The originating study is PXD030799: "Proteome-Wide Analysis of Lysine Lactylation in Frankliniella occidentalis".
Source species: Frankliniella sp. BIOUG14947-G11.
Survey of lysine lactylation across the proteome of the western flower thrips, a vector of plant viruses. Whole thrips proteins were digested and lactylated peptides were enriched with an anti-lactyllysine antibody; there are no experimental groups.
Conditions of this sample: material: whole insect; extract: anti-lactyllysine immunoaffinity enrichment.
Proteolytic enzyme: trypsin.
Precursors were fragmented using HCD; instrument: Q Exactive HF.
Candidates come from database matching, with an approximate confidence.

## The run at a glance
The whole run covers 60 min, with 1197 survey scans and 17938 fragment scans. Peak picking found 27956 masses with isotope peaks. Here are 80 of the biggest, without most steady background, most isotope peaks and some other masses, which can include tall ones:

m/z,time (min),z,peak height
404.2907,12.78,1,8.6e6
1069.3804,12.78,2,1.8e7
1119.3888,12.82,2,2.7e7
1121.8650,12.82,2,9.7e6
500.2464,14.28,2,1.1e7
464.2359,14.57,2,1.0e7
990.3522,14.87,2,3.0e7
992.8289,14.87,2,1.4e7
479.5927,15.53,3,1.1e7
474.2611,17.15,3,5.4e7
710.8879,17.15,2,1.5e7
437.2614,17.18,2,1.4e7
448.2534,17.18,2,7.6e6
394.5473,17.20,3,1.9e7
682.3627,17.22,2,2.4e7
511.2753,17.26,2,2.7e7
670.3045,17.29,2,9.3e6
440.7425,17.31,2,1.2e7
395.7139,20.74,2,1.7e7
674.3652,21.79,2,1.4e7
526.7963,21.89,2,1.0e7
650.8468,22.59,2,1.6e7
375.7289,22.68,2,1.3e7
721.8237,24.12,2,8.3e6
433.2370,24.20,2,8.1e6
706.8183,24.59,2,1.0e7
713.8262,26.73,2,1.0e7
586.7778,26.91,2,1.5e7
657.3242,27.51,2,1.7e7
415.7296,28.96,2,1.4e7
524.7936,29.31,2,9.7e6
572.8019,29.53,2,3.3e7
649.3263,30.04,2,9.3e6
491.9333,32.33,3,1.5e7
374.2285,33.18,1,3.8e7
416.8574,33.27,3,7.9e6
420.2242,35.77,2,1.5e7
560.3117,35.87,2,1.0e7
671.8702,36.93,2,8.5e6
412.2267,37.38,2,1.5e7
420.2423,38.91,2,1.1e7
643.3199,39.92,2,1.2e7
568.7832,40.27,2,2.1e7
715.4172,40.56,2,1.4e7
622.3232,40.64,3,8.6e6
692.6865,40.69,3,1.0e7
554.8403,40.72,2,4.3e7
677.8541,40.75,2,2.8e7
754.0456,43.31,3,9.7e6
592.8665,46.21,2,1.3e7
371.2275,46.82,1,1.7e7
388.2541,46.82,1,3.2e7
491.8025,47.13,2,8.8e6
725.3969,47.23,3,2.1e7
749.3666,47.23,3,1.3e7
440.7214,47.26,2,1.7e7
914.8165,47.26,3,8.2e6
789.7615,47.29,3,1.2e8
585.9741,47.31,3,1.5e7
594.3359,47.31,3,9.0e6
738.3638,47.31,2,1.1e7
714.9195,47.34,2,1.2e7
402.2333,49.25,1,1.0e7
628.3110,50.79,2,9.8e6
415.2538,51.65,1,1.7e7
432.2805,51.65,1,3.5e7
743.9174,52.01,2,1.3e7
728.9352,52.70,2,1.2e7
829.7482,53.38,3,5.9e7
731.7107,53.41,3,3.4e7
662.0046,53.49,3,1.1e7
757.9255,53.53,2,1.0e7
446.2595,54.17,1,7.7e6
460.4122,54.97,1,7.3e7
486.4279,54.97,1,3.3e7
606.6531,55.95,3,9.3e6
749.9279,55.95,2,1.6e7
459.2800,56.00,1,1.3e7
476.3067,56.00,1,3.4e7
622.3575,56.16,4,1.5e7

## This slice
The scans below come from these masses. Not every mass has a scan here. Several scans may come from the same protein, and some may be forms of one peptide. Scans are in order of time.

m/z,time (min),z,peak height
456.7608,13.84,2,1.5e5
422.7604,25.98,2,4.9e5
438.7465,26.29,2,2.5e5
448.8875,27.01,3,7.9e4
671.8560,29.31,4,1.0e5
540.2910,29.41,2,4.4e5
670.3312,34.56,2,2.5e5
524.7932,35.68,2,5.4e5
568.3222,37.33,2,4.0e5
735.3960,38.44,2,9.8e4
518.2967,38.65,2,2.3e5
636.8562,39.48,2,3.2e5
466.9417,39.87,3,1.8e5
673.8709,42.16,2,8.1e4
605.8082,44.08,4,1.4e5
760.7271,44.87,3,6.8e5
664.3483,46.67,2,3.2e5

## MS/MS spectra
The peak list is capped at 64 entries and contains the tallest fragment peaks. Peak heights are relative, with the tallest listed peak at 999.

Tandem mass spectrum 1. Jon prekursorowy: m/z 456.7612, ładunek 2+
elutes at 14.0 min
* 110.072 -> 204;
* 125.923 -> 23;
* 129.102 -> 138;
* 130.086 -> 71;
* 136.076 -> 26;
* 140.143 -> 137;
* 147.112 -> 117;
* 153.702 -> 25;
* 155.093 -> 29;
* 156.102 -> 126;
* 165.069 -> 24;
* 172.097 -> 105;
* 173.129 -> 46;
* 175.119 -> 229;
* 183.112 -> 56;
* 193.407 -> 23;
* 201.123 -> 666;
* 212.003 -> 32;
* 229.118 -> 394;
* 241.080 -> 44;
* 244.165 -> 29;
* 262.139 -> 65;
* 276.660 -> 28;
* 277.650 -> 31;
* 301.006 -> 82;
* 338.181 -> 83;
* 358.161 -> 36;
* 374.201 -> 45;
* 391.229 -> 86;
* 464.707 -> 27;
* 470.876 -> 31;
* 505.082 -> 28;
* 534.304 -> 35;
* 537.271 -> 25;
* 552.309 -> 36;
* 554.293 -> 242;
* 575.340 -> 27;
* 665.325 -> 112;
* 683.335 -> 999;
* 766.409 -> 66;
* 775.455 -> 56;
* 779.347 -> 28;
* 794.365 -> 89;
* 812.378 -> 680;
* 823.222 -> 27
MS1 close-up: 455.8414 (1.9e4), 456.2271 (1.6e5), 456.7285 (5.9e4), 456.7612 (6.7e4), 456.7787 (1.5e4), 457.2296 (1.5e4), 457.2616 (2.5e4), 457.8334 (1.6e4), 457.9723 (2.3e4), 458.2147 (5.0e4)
Annotation: 147.112 y1 +K | 262.139 y2 +D | 575.340 y5 +LTV | 775.455 y6 +K(+72.02) | 338.181 b2 +HK(+72.02) | 552.309 b4 +LT | 276.660 b4²⁺ | 766.409 b6 +VD | 129.102 y1-H2O | 130.086 y1-NH3 | 534.304 b4-H2O | 110.072 imm(H)
Peptide candidates: {"HK(+72.02)LTVDK": "low, 40%"}

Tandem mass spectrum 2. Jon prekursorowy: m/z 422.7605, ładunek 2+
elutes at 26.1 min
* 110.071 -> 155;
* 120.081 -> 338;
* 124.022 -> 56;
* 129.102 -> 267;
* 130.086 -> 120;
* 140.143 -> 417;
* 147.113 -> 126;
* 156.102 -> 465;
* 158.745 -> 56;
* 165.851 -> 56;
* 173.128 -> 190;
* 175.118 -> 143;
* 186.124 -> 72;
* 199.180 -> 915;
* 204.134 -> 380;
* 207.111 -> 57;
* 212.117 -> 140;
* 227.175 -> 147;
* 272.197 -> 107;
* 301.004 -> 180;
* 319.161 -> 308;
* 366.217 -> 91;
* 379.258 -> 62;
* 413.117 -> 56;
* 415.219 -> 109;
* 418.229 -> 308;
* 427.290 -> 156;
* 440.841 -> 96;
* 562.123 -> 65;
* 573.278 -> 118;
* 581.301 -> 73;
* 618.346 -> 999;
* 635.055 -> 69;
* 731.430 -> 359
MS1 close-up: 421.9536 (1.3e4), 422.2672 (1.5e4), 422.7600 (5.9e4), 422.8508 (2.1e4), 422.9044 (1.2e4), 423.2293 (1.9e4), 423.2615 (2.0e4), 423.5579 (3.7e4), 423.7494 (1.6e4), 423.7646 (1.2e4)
Annotation: 147.113 y1 +K | 204.134 y2 +G | 319.161 y3 +D | 418.229 y4 +V | 618.346 y5 +K(+72.02) | 731.430 y6 +I | 366.217 y6²⁺ | 227.175 b2 +LI | 427.290 b3 +K(+72.02) | 129.102 y1-H2O | 130.086 y1-NH3 | 186.124 y2-H2O | 199.180 a2 | 415.219 int(K(+72.02)VD)
Peptide candidates: {"LIK(+72.02)VDGK": "fairly high, 90%"}

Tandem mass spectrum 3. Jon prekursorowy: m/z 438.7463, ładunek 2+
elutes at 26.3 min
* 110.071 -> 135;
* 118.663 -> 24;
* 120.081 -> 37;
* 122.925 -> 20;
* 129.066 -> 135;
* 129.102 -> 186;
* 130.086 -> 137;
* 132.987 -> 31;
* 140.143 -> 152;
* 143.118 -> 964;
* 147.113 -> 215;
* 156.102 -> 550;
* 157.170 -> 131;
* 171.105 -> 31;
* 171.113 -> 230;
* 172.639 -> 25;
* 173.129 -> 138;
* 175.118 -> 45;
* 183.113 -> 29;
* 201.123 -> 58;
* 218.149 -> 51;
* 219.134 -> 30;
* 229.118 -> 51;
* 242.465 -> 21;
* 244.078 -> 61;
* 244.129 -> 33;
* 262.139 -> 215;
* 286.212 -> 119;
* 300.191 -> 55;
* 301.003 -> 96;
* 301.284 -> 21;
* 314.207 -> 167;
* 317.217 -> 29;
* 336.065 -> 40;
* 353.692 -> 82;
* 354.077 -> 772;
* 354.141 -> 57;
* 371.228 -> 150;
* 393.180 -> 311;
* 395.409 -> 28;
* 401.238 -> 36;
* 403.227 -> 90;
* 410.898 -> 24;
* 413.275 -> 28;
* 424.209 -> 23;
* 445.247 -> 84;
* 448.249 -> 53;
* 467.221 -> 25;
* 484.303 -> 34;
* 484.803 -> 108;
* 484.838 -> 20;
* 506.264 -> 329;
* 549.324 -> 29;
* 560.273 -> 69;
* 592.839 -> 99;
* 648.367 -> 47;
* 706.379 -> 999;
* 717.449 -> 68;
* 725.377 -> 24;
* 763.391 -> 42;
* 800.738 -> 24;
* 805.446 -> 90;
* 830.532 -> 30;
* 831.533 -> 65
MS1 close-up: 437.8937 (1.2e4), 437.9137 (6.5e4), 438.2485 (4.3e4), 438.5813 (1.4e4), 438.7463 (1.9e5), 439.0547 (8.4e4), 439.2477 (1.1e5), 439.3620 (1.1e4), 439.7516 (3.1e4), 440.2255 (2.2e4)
Annotation: 147.113 y1 +K | 262.139 y2 +D | 393.180 y3 +M | 506.264 y4 +L | 706.379 y5 +K(+72.02) | 353.692 y5²⁺ | 805.446 y6 +V | 403.227 y6²⁺ | 171.113 b2 +AV | 371.228 b3 +K(+72.02) | 129.102 y1-H2O | 130.086 y1-NH3 | 244.129 y2-H2O | 143.118 a2 | 286.212 int(K(+72.02)L-CO) | 300.191 int(VK(+72.02)) | 314.207 int(K(+72.02)L) | 413.275 int(VK(+72.02)L) | 445.247 int(K(+72.02)LM) | 560.273 int(K(+72.02)LMD)
Peptide candidates: {"AVK(+72.02)LMDK": "medium, 75%"}

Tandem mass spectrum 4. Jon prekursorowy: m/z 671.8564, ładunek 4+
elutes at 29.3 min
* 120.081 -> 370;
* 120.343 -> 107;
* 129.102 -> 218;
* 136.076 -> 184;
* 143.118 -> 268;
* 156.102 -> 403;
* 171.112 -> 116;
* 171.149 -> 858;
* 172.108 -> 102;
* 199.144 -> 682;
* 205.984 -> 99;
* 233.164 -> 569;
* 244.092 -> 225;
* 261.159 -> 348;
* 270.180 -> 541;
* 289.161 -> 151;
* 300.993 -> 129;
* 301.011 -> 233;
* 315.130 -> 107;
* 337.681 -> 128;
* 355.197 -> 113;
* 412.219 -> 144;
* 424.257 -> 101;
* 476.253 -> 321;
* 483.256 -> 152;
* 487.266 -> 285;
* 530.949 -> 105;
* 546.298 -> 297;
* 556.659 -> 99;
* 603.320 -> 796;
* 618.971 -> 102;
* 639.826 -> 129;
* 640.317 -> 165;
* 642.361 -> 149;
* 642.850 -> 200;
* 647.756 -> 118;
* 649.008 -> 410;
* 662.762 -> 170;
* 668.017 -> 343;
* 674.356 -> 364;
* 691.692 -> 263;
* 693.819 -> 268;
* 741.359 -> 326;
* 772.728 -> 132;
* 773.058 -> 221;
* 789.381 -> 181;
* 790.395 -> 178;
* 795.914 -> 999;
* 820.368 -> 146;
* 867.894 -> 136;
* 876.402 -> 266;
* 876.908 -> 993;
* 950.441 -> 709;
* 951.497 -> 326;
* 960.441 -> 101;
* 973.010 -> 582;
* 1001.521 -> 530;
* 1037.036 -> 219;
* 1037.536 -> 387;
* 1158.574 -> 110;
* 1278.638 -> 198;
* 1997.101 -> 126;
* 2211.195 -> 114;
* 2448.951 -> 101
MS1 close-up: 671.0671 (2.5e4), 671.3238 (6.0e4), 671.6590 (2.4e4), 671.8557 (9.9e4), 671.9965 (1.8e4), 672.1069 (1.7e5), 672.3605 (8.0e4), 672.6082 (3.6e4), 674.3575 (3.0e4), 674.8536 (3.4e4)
Annotation: 640.317 y5 | 741.359 y6 +T | 951.497 y8 +PI | 476.253 y8²⁺ | 1278.638 y11 +PTE | 795.914 y14²⁺ +PSK | 530.949 y14³⁺ | 973.010 y17²⁺ +PGK(+72.02) | 649.008 y17³⁺ | 1001.521 y18²⁺ +G | 668.017 y18³⁺ | 1037.036 y19²⁺ +A | 691.692 y19³⁺ | 1158.574 y21²⁺ +NE | 772.728 y21³⁺ | 199.144 b2 +VV | 270.180 b3 +A | 171.149 a2 | 143.118 int(VA-CO) | 171.112 int(VA) | 244.092 int(NE) | 315.130 int(NEA) | 355.197 int(PGK(+72.02)) | 412.219 int(GPGK(+72.02)) | 773.058 y21³⁺+i | 1037.536 y19²⁺+i
Peptide candidates: {"VVAVNEAGPGK(+72.02)PSKPTEPITAEHQR": "fairly high, 85%"}

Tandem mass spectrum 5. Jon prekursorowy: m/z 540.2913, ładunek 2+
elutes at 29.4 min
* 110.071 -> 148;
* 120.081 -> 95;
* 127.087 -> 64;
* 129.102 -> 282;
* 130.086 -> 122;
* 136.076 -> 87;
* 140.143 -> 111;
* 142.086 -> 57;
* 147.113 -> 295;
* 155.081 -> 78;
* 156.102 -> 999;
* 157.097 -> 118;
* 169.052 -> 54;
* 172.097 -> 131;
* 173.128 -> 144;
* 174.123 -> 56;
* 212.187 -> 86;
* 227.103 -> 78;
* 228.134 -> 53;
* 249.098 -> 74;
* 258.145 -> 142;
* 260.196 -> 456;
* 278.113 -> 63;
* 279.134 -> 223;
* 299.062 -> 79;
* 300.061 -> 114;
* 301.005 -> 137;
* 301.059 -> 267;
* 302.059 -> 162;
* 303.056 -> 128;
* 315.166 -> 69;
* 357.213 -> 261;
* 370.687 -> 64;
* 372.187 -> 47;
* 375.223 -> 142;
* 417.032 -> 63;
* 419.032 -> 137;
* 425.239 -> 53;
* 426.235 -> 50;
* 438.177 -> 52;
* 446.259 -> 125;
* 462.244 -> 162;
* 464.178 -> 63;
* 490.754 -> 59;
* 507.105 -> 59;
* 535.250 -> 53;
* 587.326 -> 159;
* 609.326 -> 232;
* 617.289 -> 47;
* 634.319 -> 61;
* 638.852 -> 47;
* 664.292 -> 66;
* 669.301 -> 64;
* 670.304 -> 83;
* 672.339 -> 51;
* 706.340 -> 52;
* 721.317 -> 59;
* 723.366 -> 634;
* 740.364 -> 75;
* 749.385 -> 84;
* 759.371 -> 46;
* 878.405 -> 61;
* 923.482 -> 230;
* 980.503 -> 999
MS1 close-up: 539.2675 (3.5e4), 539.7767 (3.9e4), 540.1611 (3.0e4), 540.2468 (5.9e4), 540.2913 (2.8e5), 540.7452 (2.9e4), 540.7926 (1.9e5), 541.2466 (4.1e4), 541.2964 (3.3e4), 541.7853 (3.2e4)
Annotation: 147.113 y1 +K | 260.196 y2 +L | 375.223 y3 +D | 446.259 y4 +A | 609.326 y5 +Y | 723.366 y6 +N | 923.482 y7 +K(+72.02) | 462.244 y7²⁺ | 980.503 y8 +G | 490.754 y8²⁺ | 157.097 b2 +VG | 357.213 b3 +K(+72.02) | 634.319 b5 +NY | 130.086 y1-NH3 | 706.340 y6-NH3 | 617.289 b5-NH3 | 129.102 a2 | 258.145 int(GK(+72.02)) | 278.113 int(NY) | 315.166 int(K(+72.02)N) | 372.187 int(GK(+72.02)N) | 464.178 int(NYAD) | 535.250 int(GK(+72.02)NY) | 136.076 imm(Y)
Peptide candidates: {"VGK(+72.02)NYADLK": "fairly high, 90%"}

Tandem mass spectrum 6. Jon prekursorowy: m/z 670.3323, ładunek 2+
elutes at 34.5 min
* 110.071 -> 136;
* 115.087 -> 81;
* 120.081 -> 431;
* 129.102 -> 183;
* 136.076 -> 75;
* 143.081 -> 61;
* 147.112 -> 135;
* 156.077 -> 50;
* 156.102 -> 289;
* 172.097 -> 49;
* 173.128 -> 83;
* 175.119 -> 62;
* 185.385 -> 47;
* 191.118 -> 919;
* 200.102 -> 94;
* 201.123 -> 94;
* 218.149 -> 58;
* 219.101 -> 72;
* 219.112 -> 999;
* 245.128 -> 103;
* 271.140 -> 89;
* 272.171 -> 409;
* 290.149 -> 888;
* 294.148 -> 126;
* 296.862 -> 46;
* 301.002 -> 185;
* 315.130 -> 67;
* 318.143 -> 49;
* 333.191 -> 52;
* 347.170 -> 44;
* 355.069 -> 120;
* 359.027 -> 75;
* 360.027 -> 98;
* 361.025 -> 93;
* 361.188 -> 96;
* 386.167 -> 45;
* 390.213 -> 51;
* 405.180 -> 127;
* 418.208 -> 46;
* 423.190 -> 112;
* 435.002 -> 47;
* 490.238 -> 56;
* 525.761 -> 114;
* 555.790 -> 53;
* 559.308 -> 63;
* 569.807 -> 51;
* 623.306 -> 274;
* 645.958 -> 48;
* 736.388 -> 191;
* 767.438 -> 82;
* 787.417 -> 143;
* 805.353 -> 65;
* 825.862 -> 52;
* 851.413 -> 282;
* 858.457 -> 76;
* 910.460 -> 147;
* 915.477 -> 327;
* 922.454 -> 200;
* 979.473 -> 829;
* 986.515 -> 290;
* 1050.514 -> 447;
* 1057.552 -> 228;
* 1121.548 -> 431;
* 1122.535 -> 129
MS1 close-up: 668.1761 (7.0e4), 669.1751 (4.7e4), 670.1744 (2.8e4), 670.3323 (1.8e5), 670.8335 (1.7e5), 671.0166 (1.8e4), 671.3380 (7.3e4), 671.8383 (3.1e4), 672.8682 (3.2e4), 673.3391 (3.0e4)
Annotation: 147.112 y1 +K | 294.148 y2 +M(+15.99) | 423.190 y3 +E | 623.306 y4 +K(+72.02) | 736.388 y5 +I | 851.413 y6 +D | 922.454 y7 +A | 979.473 y8 +G | 490.238 y8²⁺ | 1050.514 y9 +A | 525.761 y9²⁺ | 1121.548 y10 +A | 219.112 b2 +AF | 290.149 b3 +A | 361.188 b4 +A | 418.208 b5 +G | 129.102 y1-H2O | 405.180 y3-H2O | 559.308 y4-CH4SO | 787.417 y6-CH4SO | 858.457 y7-CH4SO | 915.477 y8-CH4SO | 986.515 y9-CH4SO | 1057.552 y10-CH4SO | 191.118 a2 | 333.191 a4 | 390.213 a5 | 115.087 int(AA-CO) | 143.081 int(AA) | 200.102 int(AAG) | 271.140 int(AAGA) | 315.130 int(AGAD) | 347.170 int(FAAG) | 120.081 imm(F)
Peptide candidates: {"AFAAGADIK(+72.02)EM(+15.99)K": "fairly high, 90%"}

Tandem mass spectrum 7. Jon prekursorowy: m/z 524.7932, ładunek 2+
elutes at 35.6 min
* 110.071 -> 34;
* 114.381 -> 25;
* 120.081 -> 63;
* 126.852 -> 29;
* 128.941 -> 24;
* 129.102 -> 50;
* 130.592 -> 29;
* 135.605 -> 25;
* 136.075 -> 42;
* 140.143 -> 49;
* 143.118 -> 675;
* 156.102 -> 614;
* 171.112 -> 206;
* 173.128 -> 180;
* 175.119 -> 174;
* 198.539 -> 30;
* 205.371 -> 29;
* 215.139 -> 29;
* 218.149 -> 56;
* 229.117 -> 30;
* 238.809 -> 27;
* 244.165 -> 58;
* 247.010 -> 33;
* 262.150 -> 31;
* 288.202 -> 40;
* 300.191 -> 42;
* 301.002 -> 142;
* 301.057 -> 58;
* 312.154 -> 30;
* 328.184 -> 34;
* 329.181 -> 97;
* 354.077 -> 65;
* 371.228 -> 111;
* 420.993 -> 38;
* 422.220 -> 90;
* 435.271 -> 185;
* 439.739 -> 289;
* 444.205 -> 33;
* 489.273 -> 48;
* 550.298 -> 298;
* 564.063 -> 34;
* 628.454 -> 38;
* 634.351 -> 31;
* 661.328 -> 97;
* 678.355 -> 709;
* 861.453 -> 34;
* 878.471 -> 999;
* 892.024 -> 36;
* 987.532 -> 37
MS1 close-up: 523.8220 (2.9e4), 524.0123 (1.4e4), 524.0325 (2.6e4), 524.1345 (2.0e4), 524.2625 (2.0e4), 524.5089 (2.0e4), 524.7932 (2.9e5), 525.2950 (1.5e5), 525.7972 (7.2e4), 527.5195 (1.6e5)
Annotation: 175.119 y1 +R | 288.202 y2 +I | 435.271 y3 +F | 550.298 y4 +D | 678.355 y5 +Q | 878.471 y6 +K(+72.02) | 439.739 y6²⁺ | 489.273 y7²⁺ +V | 171.112 b2 +AV | 371.228 b3 +K(+72.02) | 661.328 y5-NH3 | 861.453 y6-NH3 | 143.118 a2 | 300.191 int(VK(+72.02)) | 329.181 int(K(+72.02)Q) | 444.205 int(K(+72.02)QD) | 120.081 imm(F)
Peptide candidates: {"AVK(+72.02)QDFIR": "fairly high, 90%"}

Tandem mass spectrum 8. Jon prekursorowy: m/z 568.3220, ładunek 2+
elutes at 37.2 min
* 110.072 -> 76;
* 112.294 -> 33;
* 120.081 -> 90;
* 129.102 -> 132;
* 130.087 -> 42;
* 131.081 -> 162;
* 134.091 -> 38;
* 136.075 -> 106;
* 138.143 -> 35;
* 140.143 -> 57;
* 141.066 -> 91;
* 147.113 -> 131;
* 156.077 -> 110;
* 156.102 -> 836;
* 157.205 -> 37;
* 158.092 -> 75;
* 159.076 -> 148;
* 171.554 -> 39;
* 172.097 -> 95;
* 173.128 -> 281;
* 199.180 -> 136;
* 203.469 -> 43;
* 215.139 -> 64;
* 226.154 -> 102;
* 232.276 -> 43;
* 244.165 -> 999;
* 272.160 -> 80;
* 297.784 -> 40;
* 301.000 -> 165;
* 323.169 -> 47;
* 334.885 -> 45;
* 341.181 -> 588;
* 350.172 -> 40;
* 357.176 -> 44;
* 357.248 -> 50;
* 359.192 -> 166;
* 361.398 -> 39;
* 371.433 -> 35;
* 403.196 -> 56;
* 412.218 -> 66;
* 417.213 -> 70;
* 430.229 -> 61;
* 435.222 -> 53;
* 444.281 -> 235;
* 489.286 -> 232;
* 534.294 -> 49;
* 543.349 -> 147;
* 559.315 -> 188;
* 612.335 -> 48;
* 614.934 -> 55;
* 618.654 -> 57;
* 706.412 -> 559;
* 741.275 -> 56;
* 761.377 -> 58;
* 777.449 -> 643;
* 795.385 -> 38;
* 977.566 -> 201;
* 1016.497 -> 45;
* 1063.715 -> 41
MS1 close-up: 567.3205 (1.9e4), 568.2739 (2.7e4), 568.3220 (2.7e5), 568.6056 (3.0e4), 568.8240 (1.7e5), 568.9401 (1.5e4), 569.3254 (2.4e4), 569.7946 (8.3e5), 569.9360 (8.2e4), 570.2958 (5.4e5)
Annotation: 147.113 y1 +K | 244.165 y2 +P | 357.248 y3 +L | 444.281 y4 +S | 543.349 y5 +V | 706.412 y6 +Y | 777.449 y7 +A | 977.566 y8 +K(+72.02) | 489.286 y8²⁺ | 159.076 b2 +GT | 359.192 b3 +K(+72.02) | 430.229 b4 +A | 129.102 y1-H2O | 130.087 y1-NH3 | 226.154 y2-H2O | 141.066 b2-H2O | 341.181 b3-H2O | 412.218 b4-H2O | 761.377 b7-H2O | 131.081 a2 | 559.315 parent-H2O²⁺ | 272.160 int(K(+72.02)A) | 350.172 int(YVS) | 435.222 int(K(+72.02)AY) | 534.294 int(K(+72.02)AYV) | 136.075 imm(Y)
Peptide candidates: {"GTK(+72.02)AYVSLPK": "fairly high, 90%"}

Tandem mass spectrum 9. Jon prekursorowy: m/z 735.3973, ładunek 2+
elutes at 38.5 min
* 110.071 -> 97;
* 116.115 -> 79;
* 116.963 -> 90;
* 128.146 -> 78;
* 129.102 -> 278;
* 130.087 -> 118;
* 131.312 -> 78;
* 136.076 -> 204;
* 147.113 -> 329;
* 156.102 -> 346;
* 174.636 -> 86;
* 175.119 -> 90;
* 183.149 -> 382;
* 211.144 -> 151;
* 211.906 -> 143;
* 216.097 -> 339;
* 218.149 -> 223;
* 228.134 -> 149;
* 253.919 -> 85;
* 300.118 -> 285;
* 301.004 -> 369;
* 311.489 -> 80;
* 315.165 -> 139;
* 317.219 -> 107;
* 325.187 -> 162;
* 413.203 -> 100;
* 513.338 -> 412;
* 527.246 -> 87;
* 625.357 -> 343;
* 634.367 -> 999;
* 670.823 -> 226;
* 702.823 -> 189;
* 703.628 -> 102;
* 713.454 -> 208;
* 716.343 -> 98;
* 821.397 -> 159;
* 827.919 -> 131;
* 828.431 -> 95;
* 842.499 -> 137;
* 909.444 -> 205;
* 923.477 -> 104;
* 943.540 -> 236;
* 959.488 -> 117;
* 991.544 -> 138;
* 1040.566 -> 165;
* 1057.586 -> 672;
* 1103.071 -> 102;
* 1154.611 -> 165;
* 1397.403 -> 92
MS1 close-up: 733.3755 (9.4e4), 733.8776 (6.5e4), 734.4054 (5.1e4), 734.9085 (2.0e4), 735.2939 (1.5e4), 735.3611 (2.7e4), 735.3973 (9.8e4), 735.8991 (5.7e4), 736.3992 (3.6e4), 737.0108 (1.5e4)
Annotation: 147.113 y1 +K | 218.149 y2 +A | 317.219 y3 +V | 513.338 y5 +PV | 713.454 y6 +K(+72.02) | 842.499 y7 +E | 943.540 y8 +T | 1057.586 y9 +N | 634.367 y11²⁺ +PL | 300.118 b3 +SDP | 413.203 b4 +L | 527.246 b5 +N | 129.102 y1-H2O | 130.087 y1-NH3 | 1040.566 y9-NH3 | 625.357 y11-H2O²⁺ | 183.149 int(PL-CO) | 211.144 int(PL) | 216.097 int(NT) | 228.134 int(LN) | 325.187 int(PLN)
Peptide candidates: {"SDPLNTEK(+72.02)PVVAK": "fairly high, 90%"}

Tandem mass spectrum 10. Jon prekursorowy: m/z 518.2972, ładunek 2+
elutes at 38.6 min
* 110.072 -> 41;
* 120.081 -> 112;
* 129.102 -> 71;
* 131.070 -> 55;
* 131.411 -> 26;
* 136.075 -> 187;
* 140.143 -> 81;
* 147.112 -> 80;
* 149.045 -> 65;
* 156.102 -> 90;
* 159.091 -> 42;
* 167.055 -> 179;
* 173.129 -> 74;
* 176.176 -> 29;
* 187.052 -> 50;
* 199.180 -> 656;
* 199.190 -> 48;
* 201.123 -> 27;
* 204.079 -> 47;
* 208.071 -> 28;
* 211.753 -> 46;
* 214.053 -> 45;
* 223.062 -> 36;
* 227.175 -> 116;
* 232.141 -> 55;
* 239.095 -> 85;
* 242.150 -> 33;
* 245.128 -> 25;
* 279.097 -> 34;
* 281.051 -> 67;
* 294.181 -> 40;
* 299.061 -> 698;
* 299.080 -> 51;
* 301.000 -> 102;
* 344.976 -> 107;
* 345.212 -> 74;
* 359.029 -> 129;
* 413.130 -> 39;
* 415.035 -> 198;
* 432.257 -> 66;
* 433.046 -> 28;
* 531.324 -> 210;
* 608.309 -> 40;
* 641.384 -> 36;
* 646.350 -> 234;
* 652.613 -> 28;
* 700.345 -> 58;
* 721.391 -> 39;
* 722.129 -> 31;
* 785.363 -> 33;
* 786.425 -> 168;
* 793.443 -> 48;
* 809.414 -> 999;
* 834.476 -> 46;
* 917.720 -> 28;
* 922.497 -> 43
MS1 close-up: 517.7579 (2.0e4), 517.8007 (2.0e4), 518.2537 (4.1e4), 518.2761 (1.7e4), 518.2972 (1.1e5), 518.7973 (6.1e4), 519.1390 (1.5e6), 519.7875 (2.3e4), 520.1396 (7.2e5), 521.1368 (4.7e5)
Annotation: 232.141 y2 +GR | 432.257 y3 +K(+72.02) | 531.324 y4 +V | 646.350 y5 +D | 809.414 y6 +Y | 922.497 y7 +I | 227.175 b2 +LI | 199.180 a2 | 279.097 int(YD) | 136.075 imm(Y)
Peptide candidates: {"LIYDVK(+72.02)GR": "fairly high, 90%"}

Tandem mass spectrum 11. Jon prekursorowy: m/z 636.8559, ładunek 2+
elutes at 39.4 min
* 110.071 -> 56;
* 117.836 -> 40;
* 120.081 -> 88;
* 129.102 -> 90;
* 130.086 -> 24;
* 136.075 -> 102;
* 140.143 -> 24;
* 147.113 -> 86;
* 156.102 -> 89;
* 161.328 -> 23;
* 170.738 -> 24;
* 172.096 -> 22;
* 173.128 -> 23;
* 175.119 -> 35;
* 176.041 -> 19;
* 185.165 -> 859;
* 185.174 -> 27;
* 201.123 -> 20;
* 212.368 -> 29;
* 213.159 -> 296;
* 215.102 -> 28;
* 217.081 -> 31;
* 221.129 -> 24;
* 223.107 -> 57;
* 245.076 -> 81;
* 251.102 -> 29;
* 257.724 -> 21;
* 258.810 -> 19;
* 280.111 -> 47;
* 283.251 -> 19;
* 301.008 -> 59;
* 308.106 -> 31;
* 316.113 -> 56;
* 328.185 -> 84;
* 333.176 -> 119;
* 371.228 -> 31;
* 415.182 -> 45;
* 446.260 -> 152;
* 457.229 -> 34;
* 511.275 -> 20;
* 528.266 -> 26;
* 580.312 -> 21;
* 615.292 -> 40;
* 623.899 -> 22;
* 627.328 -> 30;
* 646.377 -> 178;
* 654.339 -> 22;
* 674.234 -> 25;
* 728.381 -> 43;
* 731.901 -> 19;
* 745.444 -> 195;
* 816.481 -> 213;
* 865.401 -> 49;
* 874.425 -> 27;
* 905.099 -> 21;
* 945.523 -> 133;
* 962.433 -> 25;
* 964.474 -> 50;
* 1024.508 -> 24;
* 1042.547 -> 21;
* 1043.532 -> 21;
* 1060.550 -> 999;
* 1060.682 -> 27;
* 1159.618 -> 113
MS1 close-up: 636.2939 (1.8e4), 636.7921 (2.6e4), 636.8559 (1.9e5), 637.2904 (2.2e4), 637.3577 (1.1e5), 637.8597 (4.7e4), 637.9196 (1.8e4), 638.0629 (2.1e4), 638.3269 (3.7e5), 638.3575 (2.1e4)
Annotation: 147.113 y1 +K | 333.176 y3 +GE | 446.260 y4 +L | 646.377 y5 +K(+72.02) | 745.444 y6 +V | 816.481 y7 +A | 945.523 y8 +E | 1060.550 y9 +D | 1159.618 y10 +V | 580.312 y10²⁺ | 213.159 b2 +LV | 328.185 b3 +D | 457.229 b4 +E | 528.266 b5 +A | 627.328 b6 +V | 129.102 y1-H2O | 130.086 y1-NH3 | 1042.547 y9-H2O | 1043.532 y9-NH3 | 185.165 a2 | 215.102 int(VD) | 217.081 int(DE-CO) | 245.076 int(DE) | 316.113 int(DEA) | 371.228 int(AVK(+72.02)) | 415.182 int(VDEA)
Peptide candidates: {"LVDEAVK(+72.02)LGEK": "fairly high, 90%"}

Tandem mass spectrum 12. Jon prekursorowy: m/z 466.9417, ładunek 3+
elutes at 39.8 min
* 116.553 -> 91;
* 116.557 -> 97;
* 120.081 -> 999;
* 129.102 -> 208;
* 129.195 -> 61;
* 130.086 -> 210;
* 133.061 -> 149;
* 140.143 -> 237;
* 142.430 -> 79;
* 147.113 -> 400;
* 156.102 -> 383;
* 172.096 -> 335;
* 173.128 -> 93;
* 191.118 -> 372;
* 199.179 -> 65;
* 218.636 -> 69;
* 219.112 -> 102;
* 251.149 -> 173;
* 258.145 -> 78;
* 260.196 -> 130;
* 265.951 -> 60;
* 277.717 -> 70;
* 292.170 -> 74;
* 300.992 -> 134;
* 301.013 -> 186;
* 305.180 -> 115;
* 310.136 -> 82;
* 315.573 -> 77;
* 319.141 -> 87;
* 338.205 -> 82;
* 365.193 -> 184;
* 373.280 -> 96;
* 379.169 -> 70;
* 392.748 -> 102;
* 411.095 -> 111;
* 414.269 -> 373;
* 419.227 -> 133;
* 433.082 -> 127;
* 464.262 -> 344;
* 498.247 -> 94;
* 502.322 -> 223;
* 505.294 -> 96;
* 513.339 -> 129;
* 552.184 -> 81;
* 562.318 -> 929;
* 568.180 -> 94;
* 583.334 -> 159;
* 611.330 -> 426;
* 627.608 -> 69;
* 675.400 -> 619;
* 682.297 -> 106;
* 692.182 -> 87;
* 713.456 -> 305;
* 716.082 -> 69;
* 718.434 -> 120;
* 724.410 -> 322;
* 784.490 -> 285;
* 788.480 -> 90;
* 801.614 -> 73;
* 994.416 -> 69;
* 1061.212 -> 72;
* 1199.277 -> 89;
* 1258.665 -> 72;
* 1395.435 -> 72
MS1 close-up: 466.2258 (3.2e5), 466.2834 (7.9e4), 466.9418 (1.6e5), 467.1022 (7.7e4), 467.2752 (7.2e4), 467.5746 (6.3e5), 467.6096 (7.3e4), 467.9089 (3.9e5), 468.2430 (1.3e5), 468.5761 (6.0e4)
Annotation: 147.113 y1 +K | 305.180 y3 +GT | 505.294 y4 +K(+72.02) | 562.318 y5 +G | 675.400 y6 +I | 338.205 y6²⁺ | 788.480 y7 +I | 251.149 b2 +LH | 365.193 b3 +N | 464.262 b4 +V | 611.330 b5 +F | 724.410 b6 +I | 129.102 y1-H2O | 130.086 y1-NH3 | 583.334 a5 | 258.145 int(GK(+72.02)) | 498.247 int(HNVF) | 120.081 imm(F)
Peptide candidates: {"LHNVFIIGK(+72.02)GTK": "fairly high, 90%"}

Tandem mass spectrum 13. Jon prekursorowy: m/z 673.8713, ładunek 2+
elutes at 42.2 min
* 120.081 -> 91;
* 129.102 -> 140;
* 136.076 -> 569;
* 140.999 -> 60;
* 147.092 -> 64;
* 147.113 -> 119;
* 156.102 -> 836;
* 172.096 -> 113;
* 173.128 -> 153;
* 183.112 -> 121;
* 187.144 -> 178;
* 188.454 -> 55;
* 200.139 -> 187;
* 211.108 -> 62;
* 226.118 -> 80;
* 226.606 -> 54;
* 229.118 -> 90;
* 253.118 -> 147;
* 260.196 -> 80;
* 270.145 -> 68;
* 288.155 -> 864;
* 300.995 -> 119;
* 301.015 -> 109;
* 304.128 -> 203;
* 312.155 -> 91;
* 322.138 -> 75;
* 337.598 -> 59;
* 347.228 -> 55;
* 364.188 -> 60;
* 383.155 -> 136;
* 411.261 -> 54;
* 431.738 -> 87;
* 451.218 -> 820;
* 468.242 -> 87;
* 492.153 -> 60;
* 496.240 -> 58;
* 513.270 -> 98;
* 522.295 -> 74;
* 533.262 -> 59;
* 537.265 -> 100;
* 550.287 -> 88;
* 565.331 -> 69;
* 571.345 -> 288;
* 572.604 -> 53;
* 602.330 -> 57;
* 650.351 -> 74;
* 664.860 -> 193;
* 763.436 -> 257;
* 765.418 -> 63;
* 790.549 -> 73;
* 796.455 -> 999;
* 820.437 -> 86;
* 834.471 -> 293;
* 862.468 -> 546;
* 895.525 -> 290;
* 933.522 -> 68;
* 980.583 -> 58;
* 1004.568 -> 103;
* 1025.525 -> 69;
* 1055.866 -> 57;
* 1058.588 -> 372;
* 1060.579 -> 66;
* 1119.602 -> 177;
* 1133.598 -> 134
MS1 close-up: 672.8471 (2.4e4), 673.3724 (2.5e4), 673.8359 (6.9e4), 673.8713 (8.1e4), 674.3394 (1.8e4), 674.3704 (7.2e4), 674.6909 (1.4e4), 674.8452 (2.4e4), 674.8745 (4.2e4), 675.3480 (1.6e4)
Annotation: 147.113 y1 +K | 347.228 y2 +K(+72.02) | 565.331 y4 +FA | 763.436 y6 +PT | 834.471 y7 +A | 1004.568 y9 +GI | 1119.602 y10 +D | 513.270 b5 | 129.102 y1-H2O | 211.108 b2-NH3 | 383.155 b4-NH3 | 496.240 b5-NH3 | 200.139 a2 | 664.860 parent-H2O²⁺ | 120.081 imm(F)
Peptide candidates: {"QVDGIAPTFAK(+72.02)K": "fairly high, 90%"}

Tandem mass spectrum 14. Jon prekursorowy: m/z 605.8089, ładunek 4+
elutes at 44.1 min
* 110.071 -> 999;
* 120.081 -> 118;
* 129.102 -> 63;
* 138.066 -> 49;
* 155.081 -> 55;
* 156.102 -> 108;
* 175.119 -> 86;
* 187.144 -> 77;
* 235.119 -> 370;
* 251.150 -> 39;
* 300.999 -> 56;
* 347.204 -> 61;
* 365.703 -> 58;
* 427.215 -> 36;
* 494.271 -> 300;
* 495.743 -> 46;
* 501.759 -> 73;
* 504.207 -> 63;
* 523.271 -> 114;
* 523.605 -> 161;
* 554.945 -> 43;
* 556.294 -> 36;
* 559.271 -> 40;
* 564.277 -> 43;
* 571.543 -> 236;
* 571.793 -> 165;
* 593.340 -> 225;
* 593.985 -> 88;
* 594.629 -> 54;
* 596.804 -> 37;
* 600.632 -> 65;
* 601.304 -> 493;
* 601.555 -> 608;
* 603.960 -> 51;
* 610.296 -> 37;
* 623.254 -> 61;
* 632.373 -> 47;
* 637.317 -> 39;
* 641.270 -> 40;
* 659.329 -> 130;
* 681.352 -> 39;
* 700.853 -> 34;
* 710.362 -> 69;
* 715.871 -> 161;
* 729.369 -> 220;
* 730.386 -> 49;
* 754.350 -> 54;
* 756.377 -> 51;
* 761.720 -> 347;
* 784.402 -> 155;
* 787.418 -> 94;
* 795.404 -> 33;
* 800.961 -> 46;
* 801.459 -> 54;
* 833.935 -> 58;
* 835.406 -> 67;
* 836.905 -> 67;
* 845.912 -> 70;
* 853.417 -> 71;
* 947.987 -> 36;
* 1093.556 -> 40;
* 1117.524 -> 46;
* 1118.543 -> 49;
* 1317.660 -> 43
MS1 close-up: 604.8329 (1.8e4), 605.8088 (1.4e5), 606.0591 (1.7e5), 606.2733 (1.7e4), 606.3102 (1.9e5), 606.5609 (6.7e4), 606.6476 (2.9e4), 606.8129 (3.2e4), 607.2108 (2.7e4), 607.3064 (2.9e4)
Annotation: 175.119 y1 +R | 347.204 y3 +AT | 494.271 y4 +F | 593.340 y5 +V | 365.703 y6²⁺ +H | 787.418 y7 +G | 501.759 y9²⁺ +SQ | 559.271 y10²⁺ +D | 1317.660 y11 +K(+72.02) | 659.329 y11²⁺ | 715.871 y12²⁺ +I | 784.402 y13²⁺ +H | 523.271 y13³⁺ | 833.935 y14²⁺ +V | 556.294 y14³⁺ | 593.985 y15³⁺ +I | 947.987 y16²⁺ +D | 681.352 y17³⁺ +F | 710.362 y18³⁺ +S | 1093.556 y19²⁺ +G | 729.369 y19³⁺ | 761.720 y20³⁺ +P | 571.543 y20⁴⁺ | 235.119 b2 +HP | 641.270 b6 | 754.350 b7 +I | 853.417 b8 +V | 427.215 b8²⁺ | 495.743 b9²⁺ +H | 845.912 b15²⁺ | 564.277 b15³⁺ | 623.254 b6-H2O | 835.406 b8-H2O | 700.853 b12-H2O²⁺ | 836.905 b15-H2O²⁺ | 601.304 parent-H2O⁴⁺ | 601.555 parent-NH3⁴⁺ | 155.081 int(PG) | 251.150 int(HI) | 504.207 int(PGSFD) | 110.071 imm(H) | 120.081 imm(F) | 523.605 y13³⁺+i | 571.793 y20⁴⁺+i
Peptide candidates: {"HPGSFDIVHIK(+72.02)DSQGHVFATR": "fairly high, 90%"}

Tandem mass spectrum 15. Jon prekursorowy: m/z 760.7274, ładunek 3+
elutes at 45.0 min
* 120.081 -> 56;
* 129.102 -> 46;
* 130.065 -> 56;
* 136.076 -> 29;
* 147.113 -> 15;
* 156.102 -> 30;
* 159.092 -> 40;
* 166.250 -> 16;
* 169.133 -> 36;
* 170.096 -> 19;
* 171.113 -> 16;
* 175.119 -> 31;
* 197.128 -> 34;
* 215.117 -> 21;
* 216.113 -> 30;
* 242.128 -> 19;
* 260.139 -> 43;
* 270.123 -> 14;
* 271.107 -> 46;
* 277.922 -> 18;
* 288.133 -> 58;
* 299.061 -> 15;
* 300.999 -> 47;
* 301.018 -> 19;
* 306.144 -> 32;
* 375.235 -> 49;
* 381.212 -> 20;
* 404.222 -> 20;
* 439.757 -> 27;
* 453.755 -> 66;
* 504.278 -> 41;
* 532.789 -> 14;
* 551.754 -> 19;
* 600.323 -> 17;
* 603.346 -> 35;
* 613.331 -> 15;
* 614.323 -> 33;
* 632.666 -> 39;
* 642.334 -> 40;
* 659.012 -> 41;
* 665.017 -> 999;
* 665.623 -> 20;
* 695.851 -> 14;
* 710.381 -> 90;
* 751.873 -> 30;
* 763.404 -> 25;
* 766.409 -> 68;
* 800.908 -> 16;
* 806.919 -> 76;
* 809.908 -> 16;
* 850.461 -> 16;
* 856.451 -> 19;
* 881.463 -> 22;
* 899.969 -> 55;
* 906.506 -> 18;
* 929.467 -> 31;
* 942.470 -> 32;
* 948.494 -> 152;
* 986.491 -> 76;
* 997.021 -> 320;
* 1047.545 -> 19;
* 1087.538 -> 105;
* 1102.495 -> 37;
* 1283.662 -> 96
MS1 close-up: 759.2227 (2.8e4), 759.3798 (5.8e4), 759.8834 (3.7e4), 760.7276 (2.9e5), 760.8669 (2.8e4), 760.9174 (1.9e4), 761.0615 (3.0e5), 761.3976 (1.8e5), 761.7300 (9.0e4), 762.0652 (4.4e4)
Annotation: 175.119 y1 +R | 375.235 y2 +K(+72.02) | 504.278 y3 +E | 603.346 y4 +V | 766.409 y5 +Y | 929.467 y6 +Y | 986.491 y7 +G | 1087.538 y8 +T | 1283.662 y10 +PV | 642.334 y10²⁺ | 763.404 y13²⁺ +GGK | 806.919 y14²⁺ +S | 856.451 y15²⁺ +V | 899.969 y16²⁺ +S | 948.494 y17²⁺ +P | 632.666 y17³⁺ | 997.021 y18²⁺ +P | 665.017 y18³⁺ | 1047.545 y19²⁺ +T | 288.133 b2 +WT | 270.123 b2-H2O | 260.139 a2 | 381.212 int(PPSV) | 136.076 imm(Y) | 159.092 imm(W)
Peptide candidates: {"WTPPSVSGGKPVTGYYVEK(+72.02)R": "fairly high, 90%"}

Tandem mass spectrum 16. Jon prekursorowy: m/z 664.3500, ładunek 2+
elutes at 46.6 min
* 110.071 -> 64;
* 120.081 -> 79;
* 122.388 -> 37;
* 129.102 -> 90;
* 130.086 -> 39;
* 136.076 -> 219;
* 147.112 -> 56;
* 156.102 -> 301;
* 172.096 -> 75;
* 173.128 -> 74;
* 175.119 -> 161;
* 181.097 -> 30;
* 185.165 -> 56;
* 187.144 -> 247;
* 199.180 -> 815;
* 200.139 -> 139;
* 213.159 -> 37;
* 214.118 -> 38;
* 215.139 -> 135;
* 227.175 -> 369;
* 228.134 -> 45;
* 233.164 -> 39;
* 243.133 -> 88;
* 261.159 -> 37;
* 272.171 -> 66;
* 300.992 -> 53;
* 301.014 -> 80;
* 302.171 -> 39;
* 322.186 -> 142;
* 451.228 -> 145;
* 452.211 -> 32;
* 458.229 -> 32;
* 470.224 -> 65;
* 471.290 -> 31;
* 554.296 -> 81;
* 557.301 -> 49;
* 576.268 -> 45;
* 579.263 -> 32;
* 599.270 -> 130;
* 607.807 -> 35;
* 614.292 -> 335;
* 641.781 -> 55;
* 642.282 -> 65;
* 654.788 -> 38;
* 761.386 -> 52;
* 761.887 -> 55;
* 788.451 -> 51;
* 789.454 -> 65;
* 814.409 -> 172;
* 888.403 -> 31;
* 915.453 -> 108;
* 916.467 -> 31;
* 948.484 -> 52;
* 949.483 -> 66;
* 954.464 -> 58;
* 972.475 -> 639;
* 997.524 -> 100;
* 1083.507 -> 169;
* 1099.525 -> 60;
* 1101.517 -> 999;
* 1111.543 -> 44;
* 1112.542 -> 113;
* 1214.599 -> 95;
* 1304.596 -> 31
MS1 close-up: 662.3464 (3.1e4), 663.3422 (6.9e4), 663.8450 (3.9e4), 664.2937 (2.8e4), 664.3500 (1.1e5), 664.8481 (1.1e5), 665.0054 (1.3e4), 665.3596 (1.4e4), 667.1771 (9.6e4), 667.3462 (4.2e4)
Annotation: 175.119 y1 +R | 322.186 y2 +F | 451.228 y3 +E | 614.292 y4 +Y | 814.409 y5 +K(+72.02) | 915.453 y6 +T | 458.229 y6²⁺ | 972.475 y7 +G | 1101.517 y8 +E | 1214.599 y9 +L | 607.807 y9²⁺ | 227.175 b2 +LL | 954.464 y7-H2O | 1083.507 y8-H2O | 199.180 a2 | 215.139 int(LE-CO) | 243.133 int(LE) | 302.171 int(TK(+72.02)) | 120.081 imm(F) | 136.076 imm(Y)
Peptide candidates: {"LLEGTK(+72.02)YEFR": "fairly high, 90%"}

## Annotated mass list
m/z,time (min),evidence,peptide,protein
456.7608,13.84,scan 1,HK(+72.02)LTVDK (only a guess),"Twitchin isoform X2 (A0A9C6X3R7), if the peptide is right"
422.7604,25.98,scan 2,LIK(+72.02)VDGK,40S ribosomal protein S4 (A0A6J1RUU1)
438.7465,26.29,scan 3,AVK(+72.02)LMDK (uncertain),"Probable enoyl-CoA hydratase, mitochondrial (A0A6J1S713), if the peptide is right"
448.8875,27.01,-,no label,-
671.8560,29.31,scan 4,VVAVNEAGPGK(+72.02)PSKPTEPITAEHQR,a variant or close relative of Twitchin isoform X2 (A0A9C6X3R7)
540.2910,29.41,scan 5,VGK(+72.02)NYADLK,a variant or close relative of Twitchin isoform X2 (A0A9C6X3R7)
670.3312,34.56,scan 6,AFAAGADIK(+72.02)EM(+15.99)K,"Probable enoyl-CoA hydratase, mitochondrial (A0A6J1S713)"
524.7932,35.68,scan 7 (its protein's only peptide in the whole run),AVK(+72.02)QDFIR,Protein odr-4 homolog (A0A6J1SEA5) (rests on one peptide)
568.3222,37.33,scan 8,GTK(+72.02)AYVSLPK,40S ribosomal protein S4 (A0A6J1RUU1)
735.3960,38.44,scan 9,SDPLNTEK(+72.02)PVVAK,a variant or close relative of Twitchin isoform X2 (A0A9C6X3R7)
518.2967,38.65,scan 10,LIYDVK(+72.02)GR,40S ribosomal protein S4 (A0A6J1RUU1)
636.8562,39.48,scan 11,LVDEAVK(+72.02)LGEK,"Probable enoyl-CoA hydratase, mitochondrial (A0A6J1S713)"
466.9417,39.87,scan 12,LHNVFIIGK(+72.02)GTK,40S ribosomal protein S4 (A0A6J1RUU1)
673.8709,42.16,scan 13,QVDGIAPTFAK(+72.02)K,Twitchin isoform X2 (A0A9C6X3R7)
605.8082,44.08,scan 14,HPGSFDIVHIK(+72.02)DSQGHVFATR,40S ribosomal protein S4 (A0A6J1RUU1)
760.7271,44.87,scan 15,WTPPSVSGGKPVTGYYVEK(+72.02)R,a variant or close relative of Twitchin isoform X2 (A0A9C6X3R7)
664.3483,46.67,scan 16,LLEGTK(+72.02)YEFR,a variant or close relative of Twitchin isoform X2 (A0A9C6X3R7)

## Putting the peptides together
- Scans 2, 8, 10, 12 and 14: 5 peptides of 40S ribosomal protein S4 (LOC113202218, A0A6J1RUU1, Frankliniella occidentalis). These scans cover residues 69-75, 101-108 and 201-240 of its 263 residues.
- Scans 4, 5, 9, 13, 15 and 16: 6 peptides of Twitchin isoform X2 (LOC113201767, A0A9C6X3R7, Frankliniella occidentalis) or of its close relatives. Scan 1 may belong here too.
- Scans 6 and 11: 2 peptides of Probable enoyl-CoA hydratase, mitochondrial (LOC113205409, A0A6J1S713, Frankliniella occidentalis). These scans cover residues 95-106 and 220-230 of its 292 residues. Scan 3 may belong here too.